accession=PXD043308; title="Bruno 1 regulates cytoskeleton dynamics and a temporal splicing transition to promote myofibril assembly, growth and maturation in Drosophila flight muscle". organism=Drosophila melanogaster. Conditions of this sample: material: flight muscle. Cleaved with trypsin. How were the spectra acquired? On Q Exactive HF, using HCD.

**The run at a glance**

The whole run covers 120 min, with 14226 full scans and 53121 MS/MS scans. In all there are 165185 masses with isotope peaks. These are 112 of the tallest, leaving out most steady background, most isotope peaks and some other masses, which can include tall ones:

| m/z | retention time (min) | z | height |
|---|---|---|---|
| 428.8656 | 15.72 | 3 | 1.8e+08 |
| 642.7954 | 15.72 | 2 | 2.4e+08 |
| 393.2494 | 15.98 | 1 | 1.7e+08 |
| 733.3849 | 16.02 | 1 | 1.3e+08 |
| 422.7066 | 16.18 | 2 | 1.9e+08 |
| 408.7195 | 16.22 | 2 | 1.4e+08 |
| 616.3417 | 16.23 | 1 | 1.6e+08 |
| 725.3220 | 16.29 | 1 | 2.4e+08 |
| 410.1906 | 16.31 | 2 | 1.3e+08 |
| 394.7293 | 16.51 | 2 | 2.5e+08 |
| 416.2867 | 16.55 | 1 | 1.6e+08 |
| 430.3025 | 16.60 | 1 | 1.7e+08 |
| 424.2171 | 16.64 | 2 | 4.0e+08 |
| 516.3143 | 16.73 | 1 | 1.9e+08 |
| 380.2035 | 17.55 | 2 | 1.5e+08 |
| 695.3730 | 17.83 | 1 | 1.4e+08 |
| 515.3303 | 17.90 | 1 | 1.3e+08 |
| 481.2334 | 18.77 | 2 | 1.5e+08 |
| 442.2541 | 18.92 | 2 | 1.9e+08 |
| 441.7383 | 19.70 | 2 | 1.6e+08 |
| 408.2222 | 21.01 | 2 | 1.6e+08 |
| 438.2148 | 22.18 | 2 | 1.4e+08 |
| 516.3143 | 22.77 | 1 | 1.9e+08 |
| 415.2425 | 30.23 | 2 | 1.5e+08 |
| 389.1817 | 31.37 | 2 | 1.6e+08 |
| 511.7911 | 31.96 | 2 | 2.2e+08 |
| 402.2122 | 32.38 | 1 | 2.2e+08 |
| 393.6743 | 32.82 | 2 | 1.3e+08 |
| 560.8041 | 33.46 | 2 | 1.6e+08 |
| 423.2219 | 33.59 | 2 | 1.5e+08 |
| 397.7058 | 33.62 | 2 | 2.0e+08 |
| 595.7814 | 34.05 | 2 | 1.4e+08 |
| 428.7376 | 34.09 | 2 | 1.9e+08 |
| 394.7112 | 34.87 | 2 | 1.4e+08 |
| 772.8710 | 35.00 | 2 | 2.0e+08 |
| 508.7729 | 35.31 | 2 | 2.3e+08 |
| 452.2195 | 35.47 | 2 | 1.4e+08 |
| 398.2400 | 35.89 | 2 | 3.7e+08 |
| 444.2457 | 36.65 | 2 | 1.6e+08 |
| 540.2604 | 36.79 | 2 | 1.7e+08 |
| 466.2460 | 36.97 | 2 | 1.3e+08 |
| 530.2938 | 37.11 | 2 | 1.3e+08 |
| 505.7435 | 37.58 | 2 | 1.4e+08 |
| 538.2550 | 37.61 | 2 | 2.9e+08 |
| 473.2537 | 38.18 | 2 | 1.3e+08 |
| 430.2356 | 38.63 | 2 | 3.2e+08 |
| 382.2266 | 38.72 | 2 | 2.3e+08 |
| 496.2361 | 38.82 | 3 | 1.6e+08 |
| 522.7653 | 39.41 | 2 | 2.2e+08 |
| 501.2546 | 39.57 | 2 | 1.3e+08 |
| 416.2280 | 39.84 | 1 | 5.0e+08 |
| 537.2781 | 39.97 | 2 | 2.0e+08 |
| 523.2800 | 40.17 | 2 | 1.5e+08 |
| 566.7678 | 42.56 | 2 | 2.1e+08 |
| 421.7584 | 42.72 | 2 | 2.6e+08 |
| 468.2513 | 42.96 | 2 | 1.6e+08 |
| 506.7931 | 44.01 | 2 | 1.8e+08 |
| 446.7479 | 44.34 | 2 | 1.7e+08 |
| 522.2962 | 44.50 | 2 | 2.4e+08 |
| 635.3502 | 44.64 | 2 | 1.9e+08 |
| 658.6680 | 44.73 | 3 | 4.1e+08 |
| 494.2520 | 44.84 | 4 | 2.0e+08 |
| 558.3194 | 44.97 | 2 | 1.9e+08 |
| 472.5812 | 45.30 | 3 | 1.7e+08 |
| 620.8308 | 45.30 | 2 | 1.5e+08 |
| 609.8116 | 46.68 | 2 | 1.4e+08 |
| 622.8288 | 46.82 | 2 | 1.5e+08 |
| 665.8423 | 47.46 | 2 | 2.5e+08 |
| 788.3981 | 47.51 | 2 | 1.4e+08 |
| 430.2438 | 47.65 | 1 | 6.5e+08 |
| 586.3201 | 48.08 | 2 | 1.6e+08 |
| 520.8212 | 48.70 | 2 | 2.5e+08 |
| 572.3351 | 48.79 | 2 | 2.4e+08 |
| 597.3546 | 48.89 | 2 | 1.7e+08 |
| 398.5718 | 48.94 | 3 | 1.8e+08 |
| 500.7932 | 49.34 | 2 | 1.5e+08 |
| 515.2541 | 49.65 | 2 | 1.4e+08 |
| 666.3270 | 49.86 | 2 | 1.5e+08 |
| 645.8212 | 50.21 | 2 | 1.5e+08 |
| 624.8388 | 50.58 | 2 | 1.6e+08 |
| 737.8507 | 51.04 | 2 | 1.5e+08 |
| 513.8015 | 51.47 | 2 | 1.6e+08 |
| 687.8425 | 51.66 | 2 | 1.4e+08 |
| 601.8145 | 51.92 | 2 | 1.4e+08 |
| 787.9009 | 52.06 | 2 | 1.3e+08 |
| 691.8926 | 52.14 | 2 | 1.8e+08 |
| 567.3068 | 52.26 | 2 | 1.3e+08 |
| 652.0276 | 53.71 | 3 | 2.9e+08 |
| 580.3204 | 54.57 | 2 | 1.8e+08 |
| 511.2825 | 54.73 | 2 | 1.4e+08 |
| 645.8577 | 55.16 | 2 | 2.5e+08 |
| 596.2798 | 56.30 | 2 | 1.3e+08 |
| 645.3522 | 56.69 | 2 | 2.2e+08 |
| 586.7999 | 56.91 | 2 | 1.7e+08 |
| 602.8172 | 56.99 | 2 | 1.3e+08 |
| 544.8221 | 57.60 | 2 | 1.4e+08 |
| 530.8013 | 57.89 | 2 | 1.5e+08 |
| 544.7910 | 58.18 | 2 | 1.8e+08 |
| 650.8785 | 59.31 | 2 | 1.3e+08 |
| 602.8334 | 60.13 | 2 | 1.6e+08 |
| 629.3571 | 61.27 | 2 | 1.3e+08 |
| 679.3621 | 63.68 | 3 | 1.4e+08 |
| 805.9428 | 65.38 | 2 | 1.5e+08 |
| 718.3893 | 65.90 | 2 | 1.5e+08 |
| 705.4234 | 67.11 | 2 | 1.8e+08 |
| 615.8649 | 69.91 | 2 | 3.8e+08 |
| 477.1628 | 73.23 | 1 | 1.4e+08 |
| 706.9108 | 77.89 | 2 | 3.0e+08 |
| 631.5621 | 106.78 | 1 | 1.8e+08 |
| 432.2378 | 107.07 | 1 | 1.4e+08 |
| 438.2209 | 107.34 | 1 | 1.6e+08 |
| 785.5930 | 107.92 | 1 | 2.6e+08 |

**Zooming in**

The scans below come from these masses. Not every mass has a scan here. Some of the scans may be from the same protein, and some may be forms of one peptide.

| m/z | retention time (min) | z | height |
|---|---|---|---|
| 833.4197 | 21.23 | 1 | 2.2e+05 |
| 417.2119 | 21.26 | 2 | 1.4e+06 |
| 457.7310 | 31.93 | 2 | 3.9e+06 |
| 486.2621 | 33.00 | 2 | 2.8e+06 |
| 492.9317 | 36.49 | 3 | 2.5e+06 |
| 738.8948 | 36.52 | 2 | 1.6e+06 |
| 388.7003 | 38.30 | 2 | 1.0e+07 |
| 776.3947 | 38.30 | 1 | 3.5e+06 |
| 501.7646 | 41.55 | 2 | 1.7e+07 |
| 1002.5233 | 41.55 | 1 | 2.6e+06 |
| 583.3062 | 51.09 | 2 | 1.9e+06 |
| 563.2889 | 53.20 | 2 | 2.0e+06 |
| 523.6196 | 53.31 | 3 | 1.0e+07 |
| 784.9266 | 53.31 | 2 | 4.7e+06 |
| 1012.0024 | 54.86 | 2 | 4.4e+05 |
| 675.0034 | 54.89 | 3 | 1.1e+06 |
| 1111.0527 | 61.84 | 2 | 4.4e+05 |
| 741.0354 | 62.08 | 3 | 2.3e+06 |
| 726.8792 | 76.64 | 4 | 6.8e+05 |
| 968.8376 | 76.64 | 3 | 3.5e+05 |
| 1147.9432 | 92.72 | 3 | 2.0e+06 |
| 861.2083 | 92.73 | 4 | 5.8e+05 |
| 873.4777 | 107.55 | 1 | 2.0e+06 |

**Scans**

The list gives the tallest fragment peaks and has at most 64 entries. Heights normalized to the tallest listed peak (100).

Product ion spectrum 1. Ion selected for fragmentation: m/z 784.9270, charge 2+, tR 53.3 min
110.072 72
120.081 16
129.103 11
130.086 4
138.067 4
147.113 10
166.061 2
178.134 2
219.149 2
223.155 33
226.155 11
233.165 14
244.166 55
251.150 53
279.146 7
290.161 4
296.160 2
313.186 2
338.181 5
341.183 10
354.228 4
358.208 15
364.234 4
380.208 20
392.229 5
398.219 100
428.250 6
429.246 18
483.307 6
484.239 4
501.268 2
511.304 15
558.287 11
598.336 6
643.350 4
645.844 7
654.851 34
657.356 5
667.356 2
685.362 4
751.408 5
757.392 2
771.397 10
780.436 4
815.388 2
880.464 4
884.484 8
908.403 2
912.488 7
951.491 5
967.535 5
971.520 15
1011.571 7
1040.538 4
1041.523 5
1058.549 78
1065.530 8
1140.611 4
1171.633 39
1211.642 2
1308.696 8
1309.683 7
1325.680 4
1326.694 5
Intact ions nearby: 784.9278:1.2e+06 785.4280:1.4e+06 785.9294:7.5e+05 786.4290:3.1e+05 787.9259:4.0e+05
Fragment matches:
- 147.113: y1
- 244.166: y2
- 358.208: y3
- 429.246: y4
- 558.287: y5
- 657.356: y6
- 771.397: y7
- 884.484: y8
- 971.520: y9
- 1058.549: y10
- 1171.633: y11
- 1308.696: y12
- 654.851: y12^2+
- 398.219: b3
- 511.304: b4
- 598.336: b5
- 685.362: b6
- 912.488: b8
- 1011.571: b9
- 1140.611: b10
- 1211.642: b11
- 1325.680: b12
- 129.103: y1-18
- 130.086: y1-17
- 226.155: y2-18
- 341.183: y3-17
- 1040.538: y10-18
- 1041.523: y10-17
- 645.844: y12-18^2+
- 380.208: b3-18
- 667.356: b6-18
- 780.436: b7-18
- 233.165: a2
- 483.307: a4
- 223.155: int IH-28
- 251.150: int IH
- 338.181: int HLS
- 364.234: int IHL
- 110.072: immonium H
- 120.081: immonium F
- 1326.694: b12 iso1
Interpretation: FIHLSSLNVEANPK
ID confidence: 0.99
Close rivals: n/a

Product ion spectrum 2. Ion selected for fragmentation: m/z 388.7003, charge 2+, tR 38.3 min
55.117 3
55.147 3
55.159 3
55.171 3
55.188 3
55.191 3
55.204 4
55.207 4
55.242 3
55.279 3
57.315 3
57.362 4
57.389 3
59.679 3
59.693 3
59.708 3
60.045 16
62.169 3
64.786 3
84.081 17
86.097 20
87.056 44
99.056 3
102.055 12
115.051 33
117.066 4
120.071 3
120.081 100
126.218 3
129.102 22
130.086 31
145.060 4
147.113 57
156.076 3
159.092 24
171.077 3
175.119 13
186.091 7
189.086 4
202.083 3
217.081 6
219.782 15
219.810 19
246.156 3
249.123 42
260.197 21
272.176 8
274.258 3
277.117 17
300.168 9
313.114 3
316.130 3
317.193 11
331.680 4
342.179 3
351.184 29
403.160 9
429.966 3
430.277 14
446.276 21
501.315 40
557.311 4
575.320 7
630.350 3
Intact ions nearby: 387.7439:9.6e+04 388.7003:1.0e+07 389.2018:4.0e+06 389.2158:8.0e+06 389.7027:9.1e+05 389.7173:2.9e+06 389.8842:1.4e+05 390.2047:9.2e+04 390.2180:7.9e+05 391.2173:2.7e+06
Fragment matches:
- 147.113: y1
- 260.197: y2
- 446.276: y3
- 575.320: y4
- 331.680: y5^2+
- 115.051: b2
- 202.083: b3
- 129.102: y1-18
- 130.086: y1-17
- 557.311: y4-18
- 351.184: y6-18^2+
- 313.114: b4-18
- 87.056: a2
- 403.160: int SEW
- 60.045: immonium S
- 84.081: immonium K-17
- 86.097: immonium L/I
- 102.055: immonium E
- 159.092: immonium W
Interpretation: GGSEWLK
ID confidence: 0.98
Close rivals: n/a

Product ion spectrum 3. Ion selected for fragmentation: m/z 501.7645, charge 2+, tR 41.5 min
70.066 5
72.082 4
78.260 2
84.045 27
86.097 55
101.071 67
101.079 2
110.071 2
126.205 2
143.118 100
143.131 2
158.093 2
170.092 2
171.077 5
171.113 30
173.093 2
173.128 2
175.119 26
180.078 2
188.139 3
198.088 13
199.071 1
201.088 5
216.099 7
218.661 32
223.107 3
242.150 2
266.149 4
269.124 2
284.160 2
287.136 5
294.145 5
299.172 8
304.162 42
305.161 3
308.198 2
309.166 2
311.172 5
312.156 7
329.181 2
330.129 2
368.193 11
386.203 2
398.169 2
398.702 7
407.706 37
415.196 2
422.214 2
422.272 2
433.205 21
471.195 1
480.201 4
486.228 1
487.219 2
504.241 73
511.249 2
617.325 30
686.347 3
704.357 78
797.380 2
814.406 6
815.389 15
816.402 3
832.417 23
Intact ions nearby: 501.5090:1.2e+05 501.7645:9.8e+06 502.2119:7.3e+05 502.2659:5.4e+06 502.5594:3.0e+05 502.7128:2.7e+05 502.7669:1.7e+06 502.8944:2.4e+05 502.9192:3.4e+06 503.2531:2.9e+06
Fragment matches:
- 175.119: y1
- 304.162: y2
- 433.205: y3
- 504.241: y4
- 617.325: y5
- 309.166: y5^2+
- 704.357: y6
- 832.417: y7
- 171.113: b2
- 299.172: b3
- 386.203: b4
- 158.093: y1-17
- 287.136: y2-17
- 415.196: y3-18
- 486.228: y4-18
- 487.219: y4-17
- 686.347: y6-18
- 814.406: y7-18
- 815.389: y7-17
- 407.706: y7-18^2+
- 368.193: b4-18
- 143.118: a2
- 173.093: int AE-28
- 198.088: int QS-18
- 201.088: int AE
- 216.099: int QS
- 242.150: int LQ
- 311.172: int LQS-18
- 329.181: int LQS
- 330.129: int AEE
- 84.045: immonium E-18
- 86.097: immonium L/I
- 101.071: immonium Q
Interpretation: GLQSIAEER
ID confidence: 0.99
Close rivals: n/a

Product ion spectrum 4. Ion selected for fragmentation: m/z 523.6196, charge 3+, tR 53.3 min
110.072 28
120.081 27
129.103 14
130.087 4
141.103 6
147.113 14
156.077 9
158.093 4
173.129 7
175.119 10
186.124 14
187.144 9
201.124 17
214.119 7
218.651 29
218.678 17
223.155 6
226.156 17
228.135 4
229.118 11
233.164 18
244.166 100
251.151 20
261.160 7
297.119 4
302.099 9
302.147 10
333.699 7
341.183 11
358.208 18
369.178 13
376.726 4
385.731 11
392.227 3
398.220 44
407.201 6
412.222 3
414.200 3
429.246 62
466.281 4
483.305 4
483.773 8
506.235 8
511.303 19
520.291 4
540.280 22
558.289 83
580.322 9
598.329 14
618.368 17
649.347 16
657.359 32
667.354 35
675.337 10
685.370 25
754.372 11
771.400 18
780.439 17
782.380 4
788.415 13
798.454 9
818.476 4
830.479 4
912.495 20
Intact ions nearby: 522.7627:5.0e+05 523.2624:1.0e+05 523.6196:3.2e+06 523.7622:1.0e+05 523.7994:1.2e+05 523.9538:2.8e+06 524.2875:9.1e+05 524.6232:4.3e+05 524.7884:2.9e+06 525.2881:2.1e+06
The same neutral mass as scan 1, in a different charge state and at about the same time. The peaks in common include scan 1's b8, y1, y2, y3, y4, y5, y6 and y7.
Fragment matches:
- 147.113: y1
- 244.166: y2
- 358.208: y3
- 429.246: y4
- 558.289: y5
- 657.359: y6
- 771.400: y7
- 261.160: b2
- 398.220: b3
- 511.303: b4
- 598.329: b5
- 685.370: b6
- 798.454: b7
- 912.495: b8
- 129.103: y1-18
- 130.087: y1-17
- 226.156: y2-18
- 341.183: y3-17
- 412.222: y4-17
- 540.280: y5-18
- 754.372: y7-17
- 580.322: b5-18
- 667.354: b6-18
- 780.439: b7-18
- 233.164: a2
- 483.305: a4
- 173.129: int LS-28
- 186.124: int NV-28
- 201.124: int LS
- 214.119: int NV
- 223.155: int IH-28
- 228.135: int LN
- 229.118: int VE
- 251.151: int IH
- 414.200: int NVEA
- 110.072: immonium H
- 120.081: immonium F
Interpretation: FIHLSSLNVEANPK
ID confidence: 0.99
Close rivals: n/a

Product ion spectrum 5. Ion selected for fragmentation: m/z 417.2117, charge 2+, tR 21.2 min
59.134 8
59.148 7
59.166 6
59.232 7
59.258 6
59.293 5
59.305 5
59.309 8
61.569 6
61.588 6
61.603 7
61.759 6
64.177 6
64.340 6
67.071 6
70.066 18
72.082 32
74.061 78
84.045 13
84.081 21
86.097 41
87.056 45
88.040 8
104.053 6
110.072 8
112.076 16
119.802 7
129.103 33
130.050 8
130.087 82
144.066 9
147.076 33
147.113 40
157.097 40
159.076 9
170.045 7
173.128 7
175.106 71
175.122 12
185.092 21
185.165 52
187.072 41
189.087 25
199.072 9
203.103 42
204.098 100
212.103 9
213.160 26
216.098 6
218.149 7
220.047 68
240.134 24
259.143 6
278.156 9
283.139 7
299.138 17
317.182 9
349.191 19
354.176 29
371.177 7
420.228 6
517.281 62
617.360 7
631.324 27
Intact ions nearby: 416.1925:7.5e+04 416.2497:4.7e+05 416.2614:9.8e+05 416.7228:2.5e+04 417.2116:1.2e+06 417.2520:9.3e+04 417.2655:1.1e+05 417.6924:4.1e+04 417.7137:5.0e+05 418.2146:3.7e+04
Fragment matches:
- 147.113: y1
- 278.156: y2
- 349.191: y3
- 420.228: y4
- 517.281: y5
- 259.143: y5^2+
- 631.324: y6
- 203.103: b2
- 129.103: y1-18
- 130.087: y1-17
- 185.092: b2-18
- 299.138: b3-18
- 74.061: a1
- 175.106: a2
- 240.134: int PAA
- 283.139: int NPA
- 354.176: int NPAA
- 371.177: int PAAM
- 70.066: immonium P
- 84.081: immonium K-17
- 87.056: immonium N
- 104.053: immonium M
Interpretation: TTNPAAMK
ID confidence: 0.99
Close rivals: n/a

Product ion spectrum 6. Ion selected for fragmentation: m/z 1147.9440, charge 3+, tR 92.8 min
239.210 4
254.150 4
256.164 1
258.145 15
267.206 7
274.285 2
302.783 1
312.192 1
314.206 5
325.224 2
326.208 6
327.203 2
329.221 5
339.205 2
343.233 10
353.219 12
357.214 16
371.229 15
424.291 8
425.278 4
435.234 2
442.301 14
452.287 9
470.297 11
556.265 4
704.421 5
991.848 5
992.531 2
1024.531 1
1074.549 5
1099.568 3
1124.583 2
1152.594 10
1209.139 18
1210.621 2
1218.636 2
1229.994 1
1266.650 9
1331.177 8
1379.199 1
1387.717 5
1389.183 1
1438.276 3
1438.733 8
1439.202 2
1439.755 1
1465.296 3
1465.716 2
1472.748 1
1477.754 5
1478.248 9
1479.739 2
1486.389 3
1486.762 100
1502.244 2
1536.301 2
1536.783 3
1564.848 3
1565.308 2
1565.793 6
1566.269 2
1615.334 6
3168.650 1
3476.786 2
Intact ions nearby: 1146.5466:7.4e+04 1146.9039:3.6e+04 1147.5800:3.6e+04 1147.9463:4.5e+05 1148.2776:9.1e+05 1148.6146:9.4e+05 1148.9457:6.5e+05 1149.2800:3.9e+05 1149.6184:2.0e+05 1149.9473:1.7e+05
Fragment matches:
- 435.234: y3
- 704.421: y5
- 1074.549: y17^2+
- 1152.594: y19^2+
- 1209.139: y20^2+
- 1266.650: y21^2+
- 1331.177: y22^2+
- 1387.717: y23^2+
- 1486.762: y25^2+
- 1536.301: y26^2+
- 1615.334: y28^2+
- 314.206: b3
- 371.229: b4
- 470.297: b5
- 1099.568: y8-17
- 1379.199: y23-17^2+
- 1477.754: y25-18^2+
- 1478.248: y25-17^2+
- 353.219: b4-18
- 452.287: b5-18
- 343.233: a4
- 442.301: a5
- 254.150: int GVP
- 258.145: int TGV
- 312.192: int PTL
- 556.265: int PTLED
Interpretation: VLTGVPTLEDLGVTLTTMEQQVPWELRPYR
ID confidence: 0.90
Close rivals: n/a

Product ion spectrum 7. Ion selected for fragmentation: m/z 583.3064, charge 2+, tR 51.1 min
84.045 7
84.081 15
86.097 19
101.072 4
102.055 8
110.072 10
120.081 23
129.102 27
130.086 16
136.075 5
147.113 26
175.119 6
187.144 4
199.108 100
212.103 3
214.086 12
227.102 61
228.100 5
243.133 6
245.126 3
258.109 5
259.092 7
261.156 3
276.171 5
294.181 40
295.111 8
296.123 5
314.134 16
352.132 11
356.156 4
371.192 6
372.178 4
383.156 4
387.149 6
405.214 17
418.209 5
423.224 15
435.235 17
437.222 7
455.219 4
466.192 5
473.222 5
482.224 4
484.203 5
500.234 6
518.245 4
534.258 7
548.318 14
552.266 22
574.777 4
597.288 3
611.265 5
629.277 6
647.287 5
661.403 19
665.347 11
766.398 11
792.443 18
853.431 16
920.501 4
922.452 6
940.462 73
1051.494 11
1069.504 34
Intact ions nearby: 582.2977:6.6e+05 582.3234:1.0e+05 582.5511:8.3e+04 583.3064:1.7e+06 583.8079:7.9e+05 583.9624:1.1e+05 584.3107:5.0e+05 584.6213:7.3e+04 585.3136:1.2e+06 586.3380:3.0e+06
Fragment matches:
- 175.119: y1
- 435.235: y3
- 548.318: y4
- 661.403: y5
- 792.443: y6
- 920.501: y7
- 418.209: y3-17
- 228.100: b3-18
- 356.156: b4-18
- 84.045: immonium Q-17
- 86.097: immonium L/I
- 101.072: immonium Q
- 136.075: immonium Y
Interpretation: SGTQMILPYR
ID confidence: 0.90
Close rivals: n/a

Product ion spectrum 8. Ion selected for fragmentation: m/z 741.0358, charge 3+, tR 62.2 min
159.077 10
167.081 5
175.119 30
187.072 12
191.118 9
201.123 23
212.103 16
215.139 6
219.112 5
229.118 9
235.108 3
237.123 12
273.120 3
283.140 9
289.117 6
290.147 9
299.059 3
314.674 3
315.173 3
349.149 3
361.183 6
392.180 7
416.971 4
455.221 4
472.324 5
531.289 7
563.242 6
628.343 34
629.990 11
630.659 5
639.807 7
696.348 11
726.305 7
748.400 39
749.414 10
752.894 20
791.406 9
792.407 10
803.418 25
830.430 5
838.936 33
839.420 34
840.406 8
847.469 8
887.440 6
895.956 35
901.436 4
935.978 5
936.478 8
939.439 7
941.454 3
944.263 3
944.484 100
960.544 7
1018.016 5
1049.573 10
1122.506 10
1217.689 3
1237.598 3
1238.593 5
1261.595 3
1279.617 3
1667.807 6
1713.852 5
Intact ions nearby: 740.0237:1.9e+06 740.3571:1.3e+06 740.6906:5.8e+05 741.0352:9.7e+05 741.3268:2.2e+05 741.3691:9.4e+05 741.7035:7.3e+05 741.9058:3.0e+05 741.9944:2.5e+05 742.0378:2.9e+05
Fragment matches:
- 175.119: y1
- 290.147: y2
- 563.242: y5
- 726.305: y6
- 1122.506: y10
- 639.807: y11^2+
- 696.348: y12^2+
- 752.894: y13^2+
- 803.418: y14^2+
- 838.936: y15^2+
- 895.956: y16^2+
- 944.484: y17^2+
- 629.990: y17^3+
- 1018.016: y18^2+
- 187.072: b2
- 748.400: b14^2+
- 273.120: y2-17
- 1261.595: y11-17
- 830.430: y15-17^2+
- 887.440: y16-17^2+
- 935.978: y17-17^2+
- 159.077: a2
- 191.118: int AF-28
- 212.103: int PN
- 215.139: int TI
- 219.112: int AF
- 283.140: int PNA
- 936.478: y17-17^2+ iso1
Interpretation: DAFPNATIIRPADIYGSEDR
ID confidence: 0.99
Close rivals: n/a
Probably mixed in: DLYANSVLSGGTTM[Oxidation]YPGIADR (3+), giving b2 229.118, y3 361.183, b3 392.180, y5 531.289, y6 628.343, y7 791.406, b13 1279.617

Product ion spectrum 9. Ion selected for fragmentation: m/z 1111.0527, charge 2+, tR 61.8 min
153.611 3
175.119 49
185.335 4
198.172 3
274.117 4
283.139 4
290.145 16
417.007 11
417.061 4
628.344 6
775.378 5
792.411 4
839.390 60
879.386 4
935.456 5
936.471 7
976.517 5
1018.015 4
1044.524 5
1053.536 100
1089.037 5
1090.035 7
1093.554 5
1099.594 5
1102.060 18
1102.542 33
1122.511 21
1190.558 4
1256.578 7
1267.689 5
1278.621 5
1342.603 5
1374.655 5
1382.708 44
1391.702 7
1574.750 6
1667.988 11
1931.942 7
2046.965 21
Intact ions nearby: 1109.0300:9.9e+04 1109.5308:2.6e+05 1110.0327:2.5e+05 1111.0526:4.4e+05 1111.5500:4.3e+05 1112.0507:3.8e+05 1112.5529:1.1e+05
Same neutral mass as scan 8, in a different charge state and at about the same time. Shared peaks include scan 8's y1, y2, y10 and y18^2+.
Fragment matches:
- 175.119: y1
- 290.145: y2
- 839.390: y7
- 1122.511: y10
- 1278.621: y11
- 1391.702: y12
- 1018.015: y18^2+
- 1053.536: y19^2+
- 1099.594: b10
- 1267.689: b12
- 1382.708: b13
- 1931.942: b18
- 2046.965: b19
- 1374.655: y12-17
- 1044.524: y19-18^2+
- 1102.060: prec-18^2+
- 1102.542: prec-17^2+
- 283.139: int PNA
Interpretation: DAFPNATIIRPADIYGSEDR
ID confidence: 0.90
Close rivals: n/a

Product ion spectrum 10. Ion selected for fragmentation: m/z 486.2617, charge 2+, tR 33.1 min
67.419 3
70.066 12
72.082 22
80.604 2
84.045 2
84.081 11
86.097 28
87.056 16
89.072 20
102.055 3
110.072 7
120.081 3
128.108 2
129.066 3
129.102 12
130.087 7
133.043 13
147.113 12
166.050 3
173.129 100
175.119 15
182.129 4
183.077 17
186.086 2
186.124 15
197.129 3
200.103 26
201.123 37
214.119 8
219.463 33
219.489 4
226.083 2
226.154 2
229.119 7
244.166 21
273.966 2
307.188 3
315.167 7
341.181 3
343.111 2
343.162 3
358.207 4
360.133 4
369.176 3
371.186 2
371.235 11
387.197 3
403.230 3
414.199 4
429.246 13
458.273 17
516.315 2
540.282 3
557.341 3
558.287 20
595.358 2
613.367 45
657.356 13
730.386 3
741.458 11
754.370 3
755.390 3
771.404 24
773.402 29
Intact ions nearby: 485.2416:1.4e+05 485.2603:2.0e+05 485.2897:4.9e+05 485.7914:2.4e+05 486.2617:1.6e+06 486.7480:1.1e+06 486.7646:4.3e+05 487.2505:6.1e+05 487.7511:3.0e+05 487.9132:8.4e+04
Relative to scan 4, this peptide measures about 597.33 Da lighter. Shared peaks include scan 4's y1, y2, y3, y4, y5, y6 and y7. Shifted by that mass: scan 4's b7 to 201.123 (b2 here), b8 to 315.167 (b3 here).
Fragment matches:
- 147.113: y1
- 244.166: y2
- 358.207: y3
- 429.246: y4
- 558.287: y5
- 657.356: y6
- 771.404: y7
- 201.123: b2
- 315.167: b3
- 129.102: y1-18
- 130.087: y1-17
- 226.154: y2-18
- 341.181: y3-17
- 540.282: y5-18
- 754.370: y7-17
- 173.129: a2
- 186.086: int AN
- 186.124: int NV-28
- 214.119: int NV
- 229.119: int VE
- 343.162: int NVE
- 414.199: int NVEA
- 70.066: immonium P
- 72.082: immonium V
- 84.045: immonium E-18
- 84.081: immonium K-17
- 86.097: immonium L/I
- 87.056: immonium N
- 102.055: immonium E
Interpretation: SLNVEANPK
ID confidence: 0.99
Close rivals: n/a

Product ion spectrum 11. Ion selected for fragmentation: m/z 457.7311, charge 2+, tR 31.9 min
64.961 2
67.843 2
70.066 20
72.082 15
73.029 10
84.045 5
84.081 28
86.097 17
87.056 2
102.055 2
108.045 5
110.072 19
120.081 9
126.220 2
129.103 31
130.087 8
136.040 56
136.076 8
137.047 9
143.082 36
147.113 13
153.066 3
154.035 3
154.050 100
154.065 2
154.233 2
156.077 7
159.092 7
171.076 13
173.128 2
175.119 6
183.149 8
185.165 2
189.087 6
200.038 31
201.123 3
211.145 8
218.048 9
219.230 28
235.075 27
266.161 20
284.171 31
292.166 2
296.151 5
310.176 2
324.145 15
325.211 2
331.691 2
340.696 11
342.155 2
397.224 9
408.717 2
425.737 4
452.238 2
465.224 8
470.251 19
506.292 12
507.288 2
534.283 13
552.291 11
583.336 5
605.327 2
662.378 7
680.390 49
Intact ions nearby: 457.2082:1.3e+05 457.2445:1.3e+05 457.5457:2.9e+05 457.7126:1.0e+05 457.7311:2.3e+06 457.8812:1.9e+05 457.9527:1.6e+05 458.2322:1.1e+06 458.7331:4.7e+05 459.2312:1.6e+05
Fragment matches:
- 147.113: y1
- 284.171: y2
- 470.251: y3
- 583.336: y4
- 680.390: y5
- 340.696: y5^2+
- 235.075: b2
- 129.103: y1-18
- 130.087: y1-17
- 266.161: y2-18
- 452.238: y3-18
- 171.076: b2-64
- 397.224: int PLW
- 534.283: int PLWH
- 70.066: immonium P
- 84.081: immonium K-17
- 86.097: immonium L/I
- 110.072: immonium H
- 159.092: immonium W
Interpretation: SM[Oxidation]PLWHK
ID confidence: 0.99
Close rivals: n/a

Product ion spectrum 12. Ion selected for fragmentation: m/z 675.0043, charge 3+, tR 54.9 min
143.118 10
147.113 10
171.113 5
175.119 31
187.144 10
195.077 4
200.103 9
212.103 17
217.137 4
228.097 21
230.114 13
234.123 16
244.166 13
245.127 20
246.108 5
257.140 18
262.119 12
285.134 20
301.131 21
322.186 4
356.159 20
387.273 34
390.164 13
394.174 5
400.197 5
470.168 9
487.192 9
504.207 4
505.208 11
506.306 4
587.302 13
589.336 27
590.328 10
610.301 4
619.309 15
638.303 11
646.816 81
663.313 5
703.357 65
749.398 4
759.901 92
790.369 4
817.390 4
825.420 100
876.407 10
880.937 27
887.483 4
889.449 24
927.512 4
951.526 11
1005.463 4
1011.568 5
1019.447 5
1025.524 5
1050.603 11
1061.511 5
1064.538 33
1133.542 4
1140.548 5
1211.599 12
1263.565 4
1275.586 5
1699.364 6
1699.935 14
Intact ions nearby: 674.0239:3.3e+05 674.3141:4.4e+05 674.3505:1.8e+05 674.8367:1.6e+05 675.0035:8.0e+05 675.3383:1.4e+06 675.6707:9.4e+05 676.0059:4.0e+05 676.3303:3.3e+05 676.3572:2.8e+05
Fragment matches:
- 175.119: y1
- 387.273: y3
- 589.336: y5
- 876.407: y8
- 646.816: y11^2+
- 703.357: y12^2+
- 759.901: y13^2+
- 825.420: y14^2+
- 889.449: y15^2+
- 246.108: b3
- 505.208: b5
- 1275.586: y11-17
- 638.303: y11-17^2+
- 880.937: y15-17^2+
- 228.097: b3-18
- 356.159: b4-18
- 212.103: int TQ-18
- 230.114: int TQ
Interpretation: SGTQMILPYRGDDSDVIR
ID confidence: 0.99
Close rivals: n/a

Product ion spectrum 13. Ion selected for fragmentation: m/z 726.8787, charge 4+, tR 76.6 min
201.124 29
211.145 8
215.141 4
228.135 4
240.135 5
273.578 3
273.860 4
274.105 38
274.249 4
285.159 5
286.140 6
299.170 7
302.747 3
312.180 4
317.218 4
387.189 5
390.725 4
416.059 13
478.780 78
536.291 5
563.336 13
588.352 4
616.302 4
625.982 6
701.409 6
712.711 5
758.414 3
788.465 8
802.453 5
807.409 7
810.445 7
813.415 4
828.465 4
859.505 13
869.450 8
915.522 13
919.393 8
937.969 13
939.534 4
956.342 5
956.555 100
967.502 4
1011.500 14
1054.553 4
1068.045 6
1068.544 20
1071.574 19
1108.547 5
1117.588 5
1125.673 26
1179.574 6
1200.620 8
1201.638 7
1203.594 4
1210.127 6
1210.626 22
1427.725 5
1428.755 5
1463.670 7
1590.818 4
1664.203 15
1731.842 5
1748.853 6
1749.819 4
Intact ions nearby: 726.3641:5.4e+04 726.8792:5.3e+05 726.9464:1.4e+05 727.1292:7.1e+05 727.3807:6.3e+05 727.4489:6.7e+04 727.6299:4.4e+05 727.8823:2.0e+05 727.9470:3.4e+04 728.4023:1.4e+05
Fragment matches:
- 317.218: y3
- 588.352: y5
- 788.465: y7
- 859.505: y8
- 956.555: y9
- 478.780: y9^2+
- 1071.574: y10
- 536.291: y10^2+
- 1200.620: y11
- 1427.725: y13
- 1590.818: y14
- 869.450: y15^2+
- 937.969: y16^2+
- 1011.500: y17^2+
- 1068.045: y18^2+
- 1117.588: y19^2+
- 1210.127: y21^2+
- 201.124: b2
- 939.534: y9-17
- 1054.553: y10-17
- 240.135: b3-18
- 228.135: int QV
- 274.105: int TGD
- 286.140: int GDL
- 299.170: int LGQ
- 387.189: int TGDL
Interpretation: VTGDLGQVLFHFYNLEDPASIRDAVK
ID confidence: 0.99
Close rivals: n/a

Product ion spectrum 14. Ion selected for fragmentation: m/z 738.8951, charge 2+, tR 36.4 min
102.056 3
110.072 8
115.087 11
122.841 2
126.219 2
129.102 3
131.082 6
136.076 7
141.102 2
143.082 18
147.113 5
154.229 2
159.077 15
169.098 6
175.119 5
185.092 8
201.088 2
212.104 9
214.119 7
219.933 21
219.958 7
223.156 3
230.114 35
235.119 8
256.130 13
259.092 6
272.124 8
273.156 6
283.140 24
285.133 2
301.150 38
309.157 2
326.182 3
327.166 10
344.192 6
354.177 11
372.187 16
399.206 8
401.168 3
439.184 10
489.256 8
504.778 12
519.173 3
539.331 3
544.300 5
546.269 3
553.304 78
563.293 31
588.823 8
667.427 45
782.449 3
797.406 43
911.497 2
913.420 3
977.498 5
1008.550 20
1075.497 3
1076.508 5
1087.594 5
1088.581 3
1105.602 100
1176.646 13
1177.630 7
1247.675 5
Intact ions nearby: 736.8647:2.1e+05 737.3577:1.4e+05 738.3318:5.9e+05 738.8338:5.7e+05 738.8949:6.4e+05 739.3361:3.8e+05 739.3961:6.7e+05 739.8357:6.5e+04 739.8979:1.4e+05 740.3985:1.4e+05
Fragment matches:
- 147.113: y1
- 667.427: y6
- 782.449: y7
- 911.497: y8
- 1008.550: y9
- 504.778: y9^2+
- 1105.602: y10
- 553.304: y10^2+
- 1176.646: y11
- 588.823: y11^2+
- 1247.675: y12
- 159.077: b2
- 230.114: b3
- 301.150: b4
- 372.187: b5
- 129.102: y1-18
- 1087.594: y10-18
- 1088.581: y10-17
- 544.300: y10-18^2+
- 212.104: b3-18
- 283.140: b4-18
- 354.177: b5-18
- 131.082: a2
- 273.156: a4
- 344.192: a5
- 115.087: int AA-28
- 141.102: int AP-28
- 143.082: int AA
- 169.098: int AP
- 214.119: int AAA
- 439.184: int PPED
- 102.056: immonium E
Interpretation: SAAAAPPEDGPRPLK
ID confidence: 0.99
Close rivals: n/a

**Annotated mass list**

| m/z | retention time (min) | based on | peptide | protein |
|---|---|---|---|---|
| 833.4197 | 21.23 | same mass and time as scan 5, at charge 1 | TTNPAAMK | NADH dehydrogenase [ubiquinone] 1 alpha subcomplex subunit 9, mitochondrial (A0A024E3A5) |
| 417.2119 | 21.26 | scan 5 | TTNPAAMK | NADH dehydrogenase [ubiquinone] 1 alpha subcomplex subunit 9, mitochondrial (A0A024E3A5) |
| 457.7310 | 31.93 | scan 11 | SM[Oxidation]PLWHK | NADH dehydrogenase [ubiquinone] 1 alpha subcomplex subunit 9, mitochondrial (A0A024E3A5) |
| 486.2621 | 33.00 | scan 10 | SLNVEANPK | NADH dehydrogenase [ubiquinone] 1 alpha subcomplex subunit 9, mitochondrial (A0A024E3A5) |
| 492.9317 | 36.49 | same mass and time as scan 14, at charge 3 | SAAAAPPEDGPRPLK | NADH dehydrogenase [ubiquinone] 1 alpha subcomplex subunit 9, mitochondrial (A0A024E3A5) |
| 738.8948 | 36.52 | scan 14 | SAAAAPPEDGPRPLK | NADH dehydrogenase [ubiquinone] 1 alpha subcomplex subunit 9, mitochondrial (A0A024E3A5) |
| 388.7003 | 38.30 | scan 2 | GGSEWLK | NADH dehydrogenase [ubiquinone] 1 alpha subcomplex subunit 9, mitochondrial (A0A024E3A5) |
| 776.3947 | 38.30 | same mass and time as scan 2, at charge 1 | GGSEWLK | NADH dehydrogenase [ubiquinone] 1 alpha subcomplex subunit 9, mitochondrial (A0A024E3A5) |
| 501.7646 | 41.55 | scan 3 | GLQSIAEER | RpL15 |
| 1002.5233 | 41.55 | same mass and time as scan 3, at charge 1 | GLQSIAEER | RpL15 |
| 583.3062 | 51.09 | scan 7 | SGTQMILPYR | NADH dehydrogenase [ubiquinone] 1 alpha subcomplex subunit 9, mitochondrial (A0A024E3A5) |
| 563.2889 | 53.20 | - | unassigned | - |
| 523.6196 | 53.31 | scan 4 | FIHLSSLNVEANPK | NADH dehydrogenase [ubiquinone] 1 alpha subcomplex subunit 9, mitochondrial (A0A024E3A5) |
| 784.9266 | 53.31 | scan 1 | FIHLSSLNVEANPK | NADH dehydrogenase [ubiquinone] 1 alpha subcomplex subunit 9, mitochondrial (A0A024E3A5) |
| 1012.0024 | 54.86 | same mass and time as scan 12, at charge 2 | SGTQMILPYRGDDSDVIR | NADH dehydrogenase [ubiquinone] 1 alpha subcomplex subunit 9, mitochondrial (A0A024E3A5) |
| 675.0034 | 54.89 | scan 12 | SGTQMILPYRGDDSDVIR | NADH dehydrogenase [ubiquinone] 1 alpha subcomplex subunit 9, mitochondrial (A0A024E3A5) |
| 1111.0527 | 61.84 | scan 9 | DAFPNATIIRPADIYGSEDR | NADH dehydrogenase [ubiquinone] 1 alpha subcomplex subunit 9, mitochondrial (A0A024E3A5) |
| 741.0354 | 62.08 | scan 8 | DAFPNATIIRPADIYGSEDR | NADH dehydrogenase [ubiquinone] 1 alpha subcomplex subunit 9, mitochondrial (A0A024E3A5) |
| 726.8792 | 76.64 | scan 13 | VTGDLGQVLFHFYNLEDPASIRDAVK | NADH dehydrogenase [ubiquinone] 1 alpha subcomplex subunit 9, mitochondrial (A0A024E3A5) |
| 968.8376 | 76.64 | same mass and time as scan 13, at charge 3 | VTGDLGQVLFHFYNLEDPASIRDAVK | NADH dehydrogenase [ubiquinone] 1 alpha subcomplex subunit 9, mitochondrial (A0A024E3A5) |
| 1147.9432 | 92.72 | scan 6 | VLTGVPTLEDLGVTLTTMEQQVPWELRPYR | NADH dehydrogenase [ubiquinone] 1 alpha subcomplex subunit 9, mitochondrial (A0A024E3A5) |
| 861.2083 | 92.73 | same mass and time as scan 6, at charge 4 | VLTGVPTLEDLGVTLTTMEQQVPWELRPYR | NADH dehydrogenase [ubiquinone] 1 alpha subcomplex subunit 9, mitochondrial (A0A024E3A5) |
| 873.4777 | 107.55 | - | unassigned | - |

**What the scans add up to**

- Scans 1, 2, 4, 5, 6, 7, 8, 9, 10, 11, 12, 13 and 14: 11 peptides of NADH dehydrogenase [ubiquinone] 1 alpha subcomplex subunit 9, mitochondrial (CG6020-RA, A0A024E3A5). These scans cover residues 30-52, 86-103, 106-131, 174-187, 193-199, 210-229, 244-250 and 356-385 of its 416 residues.